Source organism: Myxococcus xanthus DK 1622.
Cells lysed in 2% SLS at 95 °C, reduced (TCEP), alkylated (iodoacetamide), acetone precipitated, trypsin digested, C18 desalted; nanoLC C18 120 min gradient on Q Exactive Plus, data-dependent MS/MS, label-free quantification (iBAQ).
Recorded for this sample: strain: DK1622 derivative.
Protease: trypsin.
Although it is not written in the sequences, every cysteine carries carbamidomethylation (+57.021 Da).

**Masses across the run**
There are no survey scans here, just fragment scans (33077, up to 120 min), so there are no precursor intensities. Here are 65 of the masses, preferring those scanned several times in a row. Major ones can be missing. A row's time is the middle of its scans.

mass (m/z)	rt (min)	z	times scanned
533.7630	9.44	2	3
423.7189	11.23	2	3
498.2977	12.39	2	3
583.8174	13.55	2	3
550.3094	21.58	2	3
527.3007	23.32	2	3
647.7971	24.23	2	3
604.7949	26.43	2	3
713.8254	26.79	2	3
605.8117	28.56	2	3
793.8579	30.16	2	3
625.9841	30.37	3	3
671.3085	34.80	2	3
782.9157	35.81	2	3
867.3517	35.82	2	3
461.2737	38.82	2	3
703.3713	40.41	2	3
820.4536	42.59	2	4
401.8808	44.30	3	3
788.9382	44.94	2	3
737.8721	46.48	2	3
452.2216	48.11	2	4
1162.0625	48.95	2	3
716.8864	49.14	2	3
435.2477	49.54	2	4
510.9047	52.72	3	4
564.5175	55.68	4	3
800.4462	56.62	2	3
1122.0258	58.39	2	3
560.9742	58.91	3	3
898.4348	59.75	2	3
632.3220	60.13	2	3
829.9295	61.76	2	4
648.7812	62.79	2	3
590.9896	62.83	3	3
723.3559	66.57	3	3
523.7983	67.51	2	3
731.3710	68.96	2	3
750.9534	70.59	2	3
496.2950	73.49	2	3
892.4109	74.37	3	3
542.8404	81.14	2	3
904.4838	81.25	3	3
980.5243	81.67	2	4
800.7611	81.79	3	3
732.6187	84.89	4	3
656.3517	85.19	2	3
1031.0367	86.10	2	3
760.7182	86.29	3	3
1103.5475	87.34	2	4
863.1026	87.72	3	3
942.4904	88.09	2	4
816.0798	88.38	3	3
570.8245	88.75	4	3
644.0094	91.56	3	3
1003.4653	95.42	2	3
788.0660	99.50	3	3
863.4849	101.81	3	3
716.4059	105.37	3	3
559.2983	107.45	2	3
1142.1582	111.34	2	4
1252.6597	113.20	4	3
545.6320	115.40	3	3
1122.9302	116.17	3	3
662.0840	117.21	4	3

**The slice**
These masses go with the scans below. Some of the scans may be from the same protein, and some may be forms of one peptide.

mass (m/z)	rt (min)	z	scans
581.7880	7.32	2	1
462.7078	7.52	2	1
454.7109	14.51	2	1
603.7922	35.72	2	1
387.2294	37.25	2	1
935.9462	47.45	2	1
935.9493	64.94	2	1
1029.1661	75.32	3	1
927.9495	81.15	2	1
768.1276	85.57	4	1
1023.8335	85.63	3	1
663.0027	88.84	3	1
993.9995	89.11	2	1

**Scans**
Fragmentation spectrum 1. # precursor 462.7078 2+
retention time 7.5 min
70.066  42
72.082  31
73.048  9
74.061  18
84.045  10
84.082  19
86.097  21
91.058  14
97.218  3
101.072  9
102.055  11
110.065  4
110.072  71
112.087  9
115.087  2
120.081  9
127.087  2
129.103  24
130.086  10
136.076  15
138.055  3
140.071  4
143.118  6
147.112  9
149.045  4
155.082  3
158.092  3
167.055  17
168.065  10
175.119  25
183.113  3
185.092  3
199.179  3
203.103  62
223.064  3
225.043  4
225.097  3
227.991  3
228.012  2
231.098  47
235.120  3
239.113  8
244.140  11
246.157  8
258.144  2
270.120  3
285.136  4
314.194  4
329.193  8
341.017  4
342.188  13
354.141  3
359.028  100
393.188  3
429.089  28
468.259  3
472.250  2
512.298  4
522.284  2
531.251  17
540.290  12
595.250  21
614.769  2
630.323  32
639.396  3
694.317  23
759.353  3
Shortlist:
1) TEVSDM[Oxidation]AR - 0.99
Identified fragments: 175.119 y1 | 246.157 y2 | 393.188 y3 | 595.250 y5 | 694.317 y6 | 231.098 b2 | 158.092 y1-NH3 | 329.193 y3-CH4SO | 531.251 y5-CH4SO | 630.323 y6-CH4SO | 74.061 a1 | 203.103 a2 | 72.082 Imm-V | 84.045 Imm-E-H2O | 102.055 Imm-E | 112.087 Imm-R-NH3

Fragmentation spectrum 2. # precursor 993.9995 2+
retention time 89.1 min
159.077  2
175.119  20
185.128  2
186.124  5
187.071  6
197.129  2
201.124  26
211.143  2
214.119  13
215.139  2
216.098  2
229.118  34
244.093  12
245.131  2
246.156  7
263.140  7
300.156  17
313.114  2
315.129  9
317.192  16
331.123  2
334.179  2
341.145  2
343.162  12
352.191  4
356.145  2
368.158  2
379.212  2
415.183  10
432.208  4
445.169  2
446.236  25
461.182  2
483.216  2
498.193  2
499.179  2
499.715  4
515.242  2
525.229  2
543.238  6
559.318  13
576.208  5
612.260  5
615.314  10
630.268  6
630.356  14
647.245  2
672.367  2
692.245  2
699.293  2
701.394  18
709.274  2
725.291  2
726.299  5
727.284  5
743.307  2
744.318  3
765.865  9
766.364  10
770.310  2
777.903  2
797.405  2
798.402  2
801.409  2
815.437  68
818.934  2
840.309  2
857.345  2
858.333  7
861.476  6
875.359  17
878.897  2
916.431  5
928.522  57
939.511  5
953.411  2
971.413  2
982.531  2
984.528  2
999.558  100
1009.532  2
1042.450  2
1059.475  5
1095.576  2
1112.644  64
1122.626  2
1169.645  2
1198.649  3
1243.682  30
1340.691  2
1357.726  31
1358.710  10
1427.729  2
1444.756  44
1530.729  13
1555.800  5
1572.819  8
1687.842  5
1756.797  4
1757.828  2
Shortlist:
1) DLADQSNMLAINAAIEAAR - 0.99
Identified fragments: 175.119 y1 | 246.156 y2 | 317.192 y3 | 446.236 y4 | 559.318 y5 | 630.356 y6 | 701.394 y7 | 815.437 y8 | 928.522 y9 | 999.558 y10 | 1112.644 y11 | 1243.682 y12 | 1357.726 y13 | 1444.756 y14 | 1572.819 y15 | 1687.842 y16 | 229.118 b2 | 300.156 b3 | 415.183 b4 | 543.238 b5 | 630.268 b6 | 744.318 b7 | 875.359 b8 | 1059.475 b10 | 982.531 y10-NH3 | 1340.691 y13-NH3 | 1427.729 y14-NH3 | 1555.800 y15-NH3 | 777.903 y15-H2O^2 | 525.229 b5-H2O | 612.260 b6-H2O | 726.299 b7-H2O | 727.284 b7-NH3 | 857.345 b8-H2O | 858.333 b8-NH3 | 971.413 b9-NH3 | 1042.450 b10-NH3 | 201.124 a2 | 159.077 int. AD-CO | 185.128 int. LA | 187.071 int. AD | 216.098 int. QS | 244.093 int. DQ | 245.131 int. ML | 313.114 int. DQS-H2O | 315.129 int. ADQ | 331.123 int. DQS | 445.169 int. DQSN | 461.182 int. QSNM

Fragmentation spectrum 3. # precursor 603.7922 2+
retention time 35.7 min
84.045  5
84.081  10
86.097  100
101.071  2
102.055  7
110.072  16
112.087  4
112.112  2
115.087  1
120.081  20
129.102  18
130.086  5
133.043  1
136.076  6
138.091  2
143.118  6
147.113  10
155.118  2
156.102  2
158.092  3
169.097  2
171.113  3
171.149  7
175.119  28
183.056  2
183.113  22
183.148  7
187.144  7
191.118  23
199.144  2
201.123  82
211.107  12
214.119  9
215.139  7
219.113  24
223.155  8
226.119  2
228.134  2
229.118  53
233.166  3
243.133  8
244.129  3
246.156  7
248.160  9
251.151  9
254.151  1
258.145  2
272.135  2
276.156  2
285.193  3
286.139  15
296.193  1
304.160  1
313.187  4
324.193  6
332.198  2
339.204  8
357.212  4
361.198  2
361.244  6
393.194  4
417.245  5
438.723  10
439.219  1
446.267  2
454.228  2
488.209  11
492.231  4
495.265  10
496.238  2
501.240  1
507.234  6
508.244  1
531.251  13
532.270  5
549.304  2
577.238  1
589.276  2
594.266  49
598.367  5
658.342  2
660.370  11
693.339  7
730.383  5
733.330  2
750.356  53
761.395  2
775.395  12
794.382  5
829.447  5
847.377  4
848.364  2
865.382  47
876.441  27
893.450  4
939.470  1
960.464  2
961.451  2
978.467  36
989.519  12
Shortlist:
1) EVLDGVSNSMR - 0.99
Identified fragments: 175.119 y1 | 393.194 y3 | 507.234 y4 | 594.266 y5 | 693.339 y6 | 750.356 y7 | 865.382 y8 | 978.467 y9 | 229.118 b2 | 158.092 y1-NH3 | 577.238 y5-NH3 | 733.330 y7-NH3 | 847.377 y8-H2O | 848.364 y8-NH3 | 960.464 y9-H2O | 211.107 b2-H2O | 324.193 b3-H2O | 439.219 b4-H2O | 496.238 b5-H2O | 102.055 a1 | 201.123 a2 | 226.119 int. GVS-H2O | 244.129 int. GVS | 286.139 int. LDG | 84.045 Imm-E-H2O | 86.097 Imm-L/I | 112.087 Imm-R-NH3
Another precursor seems to contribute: AFITDKDLER, charge 2, m/z 604.32; its peaks: 219.113 b2 | 304.160 y2 | 332.198 b3 | 417.245 y3 | 532.270 y4 | 660.370 y5 | 775.395 y6 | 876.441 y7

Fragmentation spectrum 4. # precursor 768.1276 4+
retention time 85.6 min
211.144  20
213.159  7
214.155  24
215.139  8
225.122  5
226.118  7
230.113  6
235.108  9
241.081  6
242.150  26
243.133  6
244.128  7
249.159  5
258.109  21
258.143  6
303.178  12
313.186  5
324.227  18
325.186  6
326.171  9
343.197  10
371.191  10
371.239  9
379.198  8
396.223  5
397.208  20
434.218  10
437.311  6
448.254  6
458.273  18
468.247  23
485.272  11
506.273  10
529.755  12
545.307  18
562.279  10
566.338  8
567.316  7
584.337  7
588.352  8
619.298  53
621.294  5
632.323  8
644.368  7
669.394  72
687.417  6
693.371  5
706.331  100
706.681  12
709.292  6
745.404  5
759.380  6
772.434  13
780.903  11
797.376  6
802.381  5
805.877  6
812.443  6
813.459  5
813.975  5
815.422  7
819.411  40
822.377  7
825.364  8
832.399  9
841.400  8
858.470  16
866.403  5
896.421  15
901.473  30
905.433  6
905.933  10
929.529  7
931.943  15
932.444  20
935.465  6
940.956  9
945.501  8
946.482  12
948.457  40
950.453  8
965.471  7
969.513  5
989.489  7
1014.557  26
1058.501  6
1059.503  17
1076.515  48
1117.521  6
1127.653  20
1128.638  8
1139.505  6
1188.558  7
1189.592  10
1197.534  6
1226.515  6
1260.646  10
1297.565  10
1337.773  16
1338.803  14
Shortlist:
1) QITAAVSAQDAGTHQMAQAIQELSGQMQR - 0.99
Identified fragments: 303.178 y2 | 434.218 y3 | 562.279 y4 | 619.298 y5 | 706.331 y6 | 819.411 y7 | 948.457 y8 | 1076.515 y9 | 1189.592 y10 | 1260.646 y11 | 242.150 b2 | 343.197 b3 | 485.272 b5 | 584.337 b6 | 805.877 b16^2 | 841.400 b17^2 | 905.433 b18^2 | 940.956 b19^2 | 802.381 y7-NH3 | 1058.501 y9-H2O | 529.755 y9-H2O^2 | 225.122 b2-NH3 | 325.186 b3-H2O | 326.171 b3-NH3 | 396.223 b4-H2O | 397.208 b4-NH3 | 468.247 b5-NH3 | 567.316 b6-NH3 | 797.376 b16-NH3^2 | 832.399 b17-H2O^2 | 896.421 b18-H2O^2 | 931.943 b19-H2O^2 | 932.444 b19-NH3^2 | 1117.521 b22-NH3^2 | 214.155 a2 | 215.139 int. IT | 226.118 int. TAA-H2O | 230.113 int. AGT | 243.133 int. EL | 244.128 int. TAA | 258.109 int. QE | 258.143 int. AVS | 313.186 int. QAI | 371.191 int. IQE | 905.933 b18^2 isotope
Another precursor seems to contribute: VVPLLLEQVSSPVR, charge 2, m/z 768.46; its peaks: 371.239 y3 | 458.273 y4 | 545.307 y5 | 644.368 y6 | 772.434 y7 | 901.473 y8 | 1014.557 y9 | 1337.773 y12

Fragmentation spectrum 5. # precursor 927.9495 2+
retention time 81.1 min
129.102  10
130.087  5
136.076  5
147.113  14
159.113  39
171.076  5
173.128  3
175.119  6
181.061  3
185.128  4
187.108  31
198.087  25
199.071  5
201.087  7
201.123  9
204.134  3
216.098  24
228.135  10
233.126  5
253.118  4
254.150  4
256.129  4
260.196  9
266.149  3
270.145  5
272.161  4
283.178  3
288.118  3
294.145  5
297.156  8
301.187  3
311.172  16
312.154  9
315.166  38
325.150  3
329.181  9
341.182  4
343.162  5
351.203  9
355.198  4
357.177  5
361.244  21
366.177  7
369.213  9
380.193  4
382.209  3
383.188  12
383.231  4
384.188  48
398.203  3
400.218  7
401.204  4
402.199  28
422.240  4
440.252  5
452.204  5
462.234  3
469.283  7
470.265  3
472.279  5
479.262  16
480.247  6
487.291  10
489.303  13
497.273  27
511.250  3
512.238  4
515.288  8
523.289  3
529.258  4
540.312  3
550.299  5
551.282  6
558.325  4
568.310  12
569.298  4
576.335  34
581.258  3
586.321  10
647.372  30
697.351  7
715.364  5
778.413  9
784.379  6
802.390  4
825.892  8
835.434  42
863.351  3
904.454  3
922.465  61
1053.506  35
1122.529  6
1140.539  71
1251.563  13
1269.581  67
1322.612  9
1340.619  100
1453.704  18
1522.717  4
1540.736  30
Shortlist:
1) SVQSLAESMSGMASQTLK - 0.99
Identified fragments: 147.113 y1 | 260.196 y2 | 361.244 y3 | 489.303 y4 | 576.335 y5 | 647.372 y6 | 778.413 y7 | 835.434 y8 | 922.465 y9 | 1053.506 y10 | 1140.539 y11 | 1269.581 y12 | 1340.619 y13 | 1453.704 y14 | 1540.736 y15 | 187.108 b2 | 315.166 b3 | 402.199 b4 | 515.288 b5 | 586.321 b6 | 715.364 b7 | 802.390 b8 | 129.102 y1-H2O | 130.087 y1-NH3 | 472.279 y4-NH3 | 558.325 y5-H2O | 904.454 y9-H2O | 1122.529 y11-H2O | 1251.563 y12-H2O | 1322.612 y13-H2O | 1522.717 y15-H2O | 825.892 y16-H2O^2 | 297.156 b3-H2O | 384.188 b4-H2O | 497.273 b5-H2O | 568.310 b6-H2O | 569.298 b6-NH3 | 697.351 b7-H2O | 784.379 b8-H2O | 159.113 a2 | 487.291 a5 | 173.128 int. SL-CO | 185.128 int. LA | 198.087 int. QS-H2O | 201.087 int. AE | 201.123 int. SL | 216.098 int. QS | 228.135 int. VQ | 254.150 int. SLA-H2O | 272.161 int. SLA | 288.118 int. AES | 311.172 int. QSL-H2O | 329.181 int. QSL | 400.218 int. QSLA | 401.204 int. SLAE

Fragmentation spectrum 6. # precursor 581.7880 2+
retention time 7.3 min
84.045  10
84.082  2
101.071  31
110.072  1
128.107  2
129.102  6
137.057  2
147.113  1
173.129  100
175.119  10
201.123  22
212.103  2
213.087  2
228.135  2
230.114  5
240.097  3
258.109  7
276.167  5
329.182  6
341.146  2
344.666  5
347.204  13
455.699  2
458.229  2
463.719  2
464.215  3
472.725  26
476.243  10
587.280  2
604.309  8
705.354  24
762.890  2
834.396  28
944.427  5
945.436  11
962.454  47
Shortlist:
1) TVQETQEATR - 0.99
Identified fragments: 175.119 y1 | 276.167 y2 | 347.204 y3 | 476.243 y4 | 604.309 y5 | 705.354 y6 | 834.396 y7 | 962.454 y8 | 201.123 b2 | 329.182 b3 | 458.229 b4 | 587.280 y5-NH3 | 344.666 y6-NH3^2 | 945.436 y8-NH3 | 472.725 y8-H2O^2 | 173.129 a2 | 212.103 int. TQ-H2O | 228.135 int. VQ | 230.114 int. TQ | 240.097 int. QE-H2O | 258.109 int. QE | 84.045 Imm-E-H2O | 101.071 Imm-Q

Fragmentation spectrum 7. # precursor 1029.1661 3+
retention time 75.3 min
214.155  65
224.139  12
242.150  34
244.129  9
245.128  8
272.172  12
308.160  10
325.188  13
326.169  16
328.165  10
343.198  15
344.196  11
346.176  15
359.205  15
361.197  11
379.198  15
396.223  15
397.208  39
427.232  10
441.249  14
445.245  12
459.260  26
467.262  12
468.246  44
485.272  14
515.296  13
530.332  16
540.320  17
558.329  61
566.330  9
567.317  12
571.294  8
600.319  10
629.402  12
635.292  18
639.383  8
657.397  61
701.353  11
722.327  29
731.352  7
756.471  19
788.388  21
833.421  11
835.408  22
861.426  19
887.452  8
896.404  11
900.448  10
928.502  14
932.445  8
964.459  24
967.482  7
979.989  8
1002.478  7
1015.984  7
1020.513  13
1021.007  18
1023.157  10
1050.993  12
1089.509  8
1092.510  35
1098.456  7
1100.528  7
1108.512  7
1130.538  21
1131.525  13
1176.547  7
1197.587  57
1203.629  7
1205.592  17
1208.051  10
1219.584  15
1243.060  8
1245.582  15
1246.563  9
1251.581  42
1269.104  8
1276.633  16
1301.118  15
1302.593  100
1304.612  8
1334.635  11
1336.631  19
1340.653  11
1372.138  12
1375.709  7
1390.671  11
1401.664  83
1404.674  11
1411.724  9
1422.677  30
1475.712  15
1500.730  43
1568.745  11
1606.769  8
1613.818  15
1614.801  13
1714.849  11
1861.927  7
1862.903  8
Compared with scan 4, this peptide measures about 16.00 Da heavier. The peaks in common include that scan's b2, b3 and b5. Shifted by that mass: scan 4's y5 to 635.292, y6 to 722.327, y7 to 835.408, y8 to 964.459, y9 to 1092.510.
Shortlist:
1) QITAAVSAQDAGTHQMAQAIQELSGQM[Oxidation]QR - 0.99
Identified fragments: 635.292 y5 | 722.327 y6 | 835.408 y7 | 964.459 y8 | 1092.510 y9 | 1205.592 y10 | 1276.633 y11 | 1404.674 y12 | 1475.712 y13 | 1606.769 y14 | 1050.993 y19^2 | 1108.512 y20^2 | 1208.051 y22^2 | 1251.581 y23^2 | 1301.118 y24^2 | 1336.631 y25^2 | 1372.138 y26^2 | 1422.677 y27^2 | 242.150 b2 | 343.198 b3 | 485.272 b5 | 571.294 y5-CH4SO | 900.448 y8-CH4SO | 1411.724 y13-CH4SO | 1219.584 y23-CH4SO^2 | 1243.060 y23-NH3^2 | 1269.104 y24-CH4SO^2 | 1390.671 y27-CH4SO^2 | 224.139 b2-H2O | 325.188 b3-H2O | 326.169 b3-NH3 | 396.223 b4-H2O | 397.208 b4-NH3 | 467.262 b5-H2O | 468.246 b5-NH3 | 566.330 b6-H2O | 567.317 b6-NH3 | 967.482 b10-H2O | 1197.587 b13-NH3 | 1334.635 b14-NH3 | 731.352 b15-H2O^2 | 1862.903 b19-H2O | 932.445 b19-NH3^2 | 214.155 a2 | 1023.157 prec-H2O^3 | 244.129 int. TAA | 441.249 int. QAIQ

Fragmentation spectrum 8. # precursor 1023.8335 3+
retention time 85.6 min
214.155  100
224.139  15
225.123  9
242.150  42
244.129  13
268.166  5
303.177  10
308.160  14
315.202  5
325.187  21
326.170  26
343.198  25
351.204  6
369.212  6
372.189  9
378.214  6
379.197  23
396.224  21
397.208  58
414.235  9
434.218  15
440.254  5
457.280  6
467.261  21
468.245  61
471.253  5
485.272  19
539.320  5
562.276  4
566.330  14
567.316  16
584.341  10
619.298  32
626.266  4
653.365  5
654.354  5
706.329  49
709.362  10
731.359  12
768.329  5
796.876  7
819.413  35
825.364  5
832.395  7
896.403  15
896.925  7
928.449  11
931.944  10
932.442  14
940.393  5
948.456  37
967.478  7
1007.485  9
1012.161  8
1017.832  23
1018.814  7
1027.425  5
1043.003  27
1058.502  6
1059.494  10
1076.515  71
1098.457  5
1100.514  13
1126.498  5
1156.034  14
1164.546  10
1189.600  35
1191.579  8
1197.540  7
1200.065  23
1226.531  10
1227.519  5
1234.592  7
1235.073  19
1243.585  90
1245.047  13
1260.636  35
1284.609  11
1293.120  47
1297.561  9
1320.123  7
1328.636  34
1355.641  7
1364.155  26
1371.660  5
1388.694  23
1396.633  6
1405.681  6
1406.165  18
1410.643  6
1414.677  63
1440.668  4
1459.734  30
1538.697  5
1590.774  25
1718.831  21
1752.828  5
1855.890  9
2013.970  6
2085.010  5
The same neutral mass as scan 4, at another charge and at about the same time. The peaks in common include that scan's y4, y5, y6, y7, y8, y9, y10 and y11.
Shortlist:
1) QITAAVSAQDAGTHQMAQAIQELSGQMQR - 0.99
Identified fragments: 303.177 y2 | 434.218 y3 | 562.276 y4 | 619.298 y5 | 706.329 y6 | 819.413 y7 | 948.456 y8 | 1076.515 y9 | 1189.600 y10 | 1260.636 y11 | 1388.694 y12 | 1459.734 y13 | 1590.774 y14 | 1718.831 y15 | 1855.890 y16 | 928.449 y16^2 | 2013.970 y18 | 1007.485 y18^2 | 2085.010 y19 | 1043.003 y19^2 | 1100.514 y20^2 | 1164.546 y21^2 | 1200.065 y22^2 | 1243.585 y23^2 | 1293.120 y24^2 | 1328.636 y25^2 | 1364.155 y26^2 | 1414.677 y27^2 | 242.150 b2 | 343.198 b3 | 414.235 b4 | 485.272 b5 | 584.341 b6 | 1058.502 y9-H2O | 1059.494 y9-NH3 | 1371.660 y12-NH3 | 1156.034 y21-NH3^2 | 1235.073 y23-NH3^2 | 1284.609 y24-NH3^2 | 1320.123 y25-NH3^2 | 1355.641 y26-NH3^2 | 1405.681 y27-H2O^2 | 1406.165 y27-NH3^2 | 224.139 b2-H2O | 225.123 b2-NH3 | 325.187 b3-H2O | 326.170 b3-NH3 | 396.224 b4-H2O | 397.208 b4-NH3 | 467.261 b5-H2O | 468.245 b5-NH3 | 566.330 b6-H2O | 567.316 b6-NH3 | 653.365 b7-H2O | 967.478 b10-H2O | 731.359 b15-H2O^2 | 796.876 b16-H2O^2 | 832.395 b17-H2O^2 | 896.925 b18-NH3^2 | 931.944 b19-H2O^2 | 932.442 b19-NH3^2 | 214.155 a2 | 315.202 a3 | 457.280 a5 | 1017.832 prec-H2O^3 | 244.129 int. TAA

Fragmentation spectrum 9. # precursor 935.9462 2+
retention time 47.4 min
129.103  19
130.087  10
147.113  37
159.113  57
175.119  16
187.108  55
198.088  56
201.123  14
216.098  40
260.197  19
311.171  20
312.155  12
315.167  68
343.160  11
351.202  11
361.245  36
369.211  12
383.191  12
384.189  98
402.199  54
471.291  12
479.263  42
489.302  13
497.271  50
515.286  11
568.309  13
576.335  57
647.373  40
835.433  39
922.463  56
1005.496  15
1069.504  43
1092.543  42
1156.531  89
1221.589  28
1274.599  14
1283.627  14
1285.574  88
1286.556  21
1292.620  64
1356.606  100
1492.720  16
Relative to scan 5, the neutral mass is about 15.99 Da heavier. Recurring here: that scan's y1, y2, y3, y4, y5, y6, y8 and y9. Shifted by that mass: that scan's y10 to 1069.504, y11 to 1156.531, y12 to 1285.574, y13 to 1356.606.
Shortlist:
1) SVQSLAESM[Oxidation]SGMASQTLK - 0.99
Identified fragments: 147.113 y1 | 260.197 y2 | 361.245 y3 | 489.302 y4 | 576.335 y5 | 647.373 y6 | 835.433 y8 | 922.463 y9 | 1069.504 y10 | 1156.531 y11 | 1285.574 y12 | 1356.606 y13 | 187.108 b2 | 315.167 b3 | 402.199 b4 | 515.286 b5 | 129.103 y1-H2O | 130.087 y1-NH3 | 471.291 y4-H2O | 1092.543 y11-CH4SO | 1292.620 y13-CH4SO | 384.189 b4-H2O | 497.271 b5-H2O | 568.309 b6-H2O | 159.113 a2 | 198.088 int. QS-H2O | 201.123 int. SL | 216.098 int. QS

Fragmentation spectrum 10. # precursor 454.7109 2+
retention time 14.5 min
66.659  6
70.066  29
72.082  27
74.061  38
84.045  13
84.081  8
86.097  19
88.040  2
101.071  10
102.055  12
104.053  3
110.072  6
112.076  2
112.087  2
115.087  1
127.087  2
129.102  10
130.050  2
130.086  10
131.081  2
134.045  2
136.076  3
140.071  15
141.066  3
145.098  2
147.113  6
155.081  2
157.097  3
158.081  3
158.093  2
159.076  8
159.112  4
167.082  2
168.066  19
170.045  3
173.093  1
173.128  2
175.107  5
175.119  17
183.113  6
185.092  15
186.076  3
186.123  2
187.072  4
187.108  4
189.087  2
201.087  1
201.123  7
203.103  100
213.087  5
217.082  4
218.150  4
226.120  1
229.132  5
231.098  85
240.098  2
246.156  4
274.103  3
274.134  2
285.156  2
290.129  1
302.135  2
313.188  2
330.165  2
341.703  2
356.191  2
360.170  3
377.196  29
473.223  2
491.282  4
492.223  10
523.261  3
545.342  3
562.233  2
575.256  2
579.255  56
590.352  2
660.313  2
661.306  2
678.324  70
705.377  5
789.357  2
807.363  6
Compared with scan 1, this peptide measures about 15.99 Da lighter. Shared peaks include scan 1's b2, y1 and y2. Moved by the same mass: that scan's y3 to 377.196, y5 to 579.255, y6 to 678.324.
Shortlist:
1) TEVSDMAR - 0.99
Identified fragments: 175.119 y1 | 246.156 y2 | 377.196 y3 | 492.223 y4 | 579.255 y5 | 290.129 y5^2 | 678.324 y6 | 807.363 y7 | 231.098 b2 | 330.165 b3 | 158.093 y1-NH3 | 229.132 y2-NH3 | 360.170 y3-NH3 | 562.233 y5-NH3 | 660.313 y6-H2O | 789.357 y7-H2O | 213.087 b2-H2O | 74.061 a1 | 203.103 a2 | 159.112 int. VS-CO | 187.108 int. VS | 302.135 int. VSD | 72.082 Imm-V | 84.045 Imm-E-H2O | 88.040 Imm-D | 102.055 Imm-E | 104.053 Imm-M | 112.087 Imm-R-NH3

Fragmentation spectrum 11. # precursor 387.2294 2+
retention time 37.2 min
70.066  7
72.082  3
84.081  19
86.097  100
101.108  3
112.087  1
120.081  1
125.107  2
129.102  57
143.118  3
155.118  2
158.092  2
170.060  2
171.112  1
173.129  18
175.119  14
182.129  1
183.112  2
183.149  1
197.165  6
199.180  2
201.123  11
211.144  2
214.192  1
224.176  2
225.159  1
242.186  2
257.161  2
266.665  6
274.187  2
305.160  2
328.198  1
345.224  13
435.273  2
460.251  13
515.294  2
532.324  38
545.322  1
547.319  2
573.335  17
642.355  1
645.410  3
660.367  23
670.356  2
Shortlist:
1) LSLDAVR - 0.99
Identified fragments: 175.119 y1 | 274.187 y2 | 345.224 y3 | 460.251 y4 | 573.335 y5 | 660.367 y6 | 201.123 b2 | 158.092 y1-NH3 | 257.161 y2-NH3 | 328.198 y3-NH3 | 642.355 y6-H2O | 183.112 b2-H2O | 173.129 a2 | 143.118 int. AV-CO | 171.112 int. AV | 72.082 Imm-V | 86.097 Imm-L/I | 112.087 Imm-R-NH3

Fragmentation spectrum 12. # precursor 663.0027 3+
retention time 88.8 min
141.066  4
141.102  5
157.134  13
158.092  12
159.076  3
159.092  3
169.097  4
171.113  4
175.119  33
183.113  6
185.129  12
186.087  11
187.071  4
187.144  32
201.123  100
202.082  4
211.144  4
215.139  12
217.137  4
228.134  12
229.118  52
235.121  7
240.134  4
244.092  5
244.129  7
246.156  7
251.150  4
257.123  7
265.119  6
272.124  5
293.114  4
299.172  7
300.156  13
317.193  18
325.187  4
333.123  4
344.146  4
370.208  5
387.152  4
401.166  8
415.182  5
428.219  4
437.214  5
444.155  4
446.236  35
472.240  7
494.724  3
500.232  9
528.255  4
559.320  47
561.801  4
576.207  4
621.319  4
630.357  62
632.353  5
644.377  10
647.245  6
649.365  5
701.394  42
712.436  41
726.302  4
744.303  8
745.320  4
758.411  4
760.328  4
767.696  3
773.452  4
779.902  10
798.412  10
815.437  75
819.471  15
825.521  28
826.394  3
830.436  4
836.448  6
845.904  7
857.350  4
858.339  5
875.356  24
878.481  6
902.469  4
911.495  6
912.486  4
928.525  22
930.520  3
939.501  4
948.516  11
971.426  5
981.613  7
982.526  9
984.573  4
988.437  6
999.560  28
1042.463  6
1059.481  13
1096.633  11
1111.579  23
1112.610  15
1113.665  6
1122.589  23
The same neutral mass as scan 2, in a different charge state and at about the same time. The peaks in common include that scan's y3, y4, y5, y6, y7, y8, y9 and y10.
Shortlist:
1) DLADQSNMLAINAAIEAAR - 0.99
Identified fragments: 175.119 y1 | 246.156 y2 | 317.193 y3 | 446.236 y4 | 559.320 y5 | 630.357 y6 | 701.394 y7 | 815.437 y8 | 928.525 y9 | 999.560 y10 | 229.118 b2 | 300.156 b3 | 415.182 b4 | 875.356 b8 | 988.437 b9 | 1059.481 b10 | 158.092 y1-NH3 | 798.412 y8-NH3 | 911.495 y9-NH3 | 982.526 y10-NH3 | 726.302 b7-H2O | 857.350 b8-H2O | 201.123 a2 | 157.134 int. LA-CO | 159.076 int. AD-CO | 185.129 int. LA | 186.087 int. NA | 187.071 int. AD | 202.082 int. SN | 228.134 int. IN | 244.092 int. DQ | 257.123 int. NAA | 272.124 int. EAA | 299.172 int. AIN | 333.123 int. SNM | 370.208 int. AINA

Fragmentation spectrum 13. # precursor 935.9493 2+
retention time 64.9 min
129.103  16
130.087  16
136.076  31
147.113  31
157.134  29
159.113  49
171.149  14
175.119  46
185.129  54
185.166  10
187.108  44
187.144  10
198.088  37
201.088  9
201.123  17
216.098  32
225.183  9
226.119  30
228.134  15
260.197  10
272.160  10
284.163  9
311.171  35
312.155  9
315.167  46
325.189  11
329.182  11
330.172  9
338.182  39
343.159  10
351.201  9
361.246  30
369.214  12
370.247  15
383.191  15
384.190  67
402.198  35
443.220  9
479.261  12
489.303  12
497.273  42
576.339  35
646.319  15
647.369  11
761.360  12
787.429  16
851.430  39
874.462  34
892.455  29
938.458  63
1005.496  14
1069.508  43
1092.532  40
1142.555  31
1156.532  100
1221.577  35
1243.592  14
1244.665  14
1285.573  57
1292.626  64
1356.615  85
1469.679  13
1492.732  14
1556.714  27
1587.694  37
Same precursor as scan 9, but 17 min later. A modification may sit on another residue here, which would move the fragments between the two sites. The peaks in common include that scan's y3, y4, y5, y6, y10, y11, y12 and y13.
Shortlist:
1) SVQSLAESMSGM[Oxidation]ASQTLK - 0.99
Identified fragments: 147.113 y1 | 260.197 y2 | 361.246 y3 | 489.303 y4 | 576.339 y5 | 647.369 y6 | 851.430 y8 | 938.458 y9 | 1069.508 y10 | 1156.532 y11 | 1285.573 y12 | 1356.615 y13 | 1469.679 y14 | 1556.714 y15 | 187.108 b2 | 315.167 b3 | 402.198 b4 | 129.103 y1-H2O | 130.087 y1-NH3 | 787.429 y8-CH4SO | 874.462 y9-CH4SO | 1092.532 y11-CH4SO | 1221.577 y12-CH4SO | 1492.732 y15-CH4SO | 384.190 b4-H2O | 497.273 b5-H2O | 159.113 a2 | 157.134 int. LA-CO | 185.129 int. LA | 198.088 int. QS-H2O | 201.088 int. AE | 201.123 int. SL | 216.098 int. QS | 228.134 int. VQ | 272.160 int. SLA | 311.171 int. QSL-H2O | 329.182 int. QSL

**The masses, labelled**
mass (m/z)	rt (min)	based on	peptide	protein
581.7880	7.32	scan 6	TVQETQEATR	Methyl-accepting chemotaxis protein (MCP) signaling domain (Q1D6S3)
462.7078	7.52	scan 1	TEVSDM[Oxidation]AR	Methyl-accepting chemotaxis protein (MCP) signaling domain (Q1D6S3)
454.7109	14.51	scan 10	TEVSDMAR	Methyl-accepting chemotaxis protein (MCP) signaling domain (Q1D6S3)
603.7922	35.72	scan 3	EVLDGVSNSMR	Methyl-accepting chemotaxis protein (MCP) signaling domain (Q1D6S3)
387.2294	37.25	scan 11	LSLDAVR	Methyl-accepting chemotaxis protein (MCP) signaling domain (Q1D6S3)
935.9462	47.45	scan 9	SVQSLAESM[Oxidation]SGMASQTLK	Methyl-accepting chemotaxis protein (MCP) signaling domain (Q1D6S3)
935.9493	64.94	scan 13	SVQSLAESMSGM[Oxidation]ASQTLK	Methyl-accepting chemotaxis protein (MCP) signaling domain (Q1D6S3)
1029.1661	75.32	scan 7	QITAAVSAQDAGTHQMAQAIQELSGQM[Oxidation]QR	Methyl-accepting chemotaxis protein (MCP) signaling domain (Q1D6S3)
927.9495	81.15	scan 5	SVQSLAESMSGMASQTLK	Methyl-accepting chemotaxis protein (MCP) signaling domain (Q1D6S3)
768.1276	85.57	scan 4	QITAAVSAQDAGTHQMAQAIQELSGQMQR	Methyl-accepting chemotaxis protein (MCP) signaling domain (Q1D6S3)
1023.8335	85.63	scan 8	QITAAVSAQDAGTHQMAQAIQELSGQMQR	Methyl-accepting chemotaxis protein (MCP) signaling domain (Q1D6S3)
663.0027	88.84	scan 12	DLADQSNMLAINAAIEAAR	Methyl-accepting chemotaxis protein (MCP) signaling domain (Q1D6S3)
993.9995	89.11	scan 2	DLADQSNMLAINAAIEAAR	Methyl-accepting chemotaxis protein (MCP) signaling domain (Q1D6S3)

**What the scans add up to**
- Scans 1, 2, 3, 4, 5, 6, 7, 8, 9, 10, 11, 12 and 13: 7 peptides of Methyl-accepting chemotaxis protein (MCP) signaling domain (MXAN_3453, Q1D6S3). These scans cover residues 534-541, 562-580, 611-621, 636-642, 664-692 and 696-723 of its 737 residues.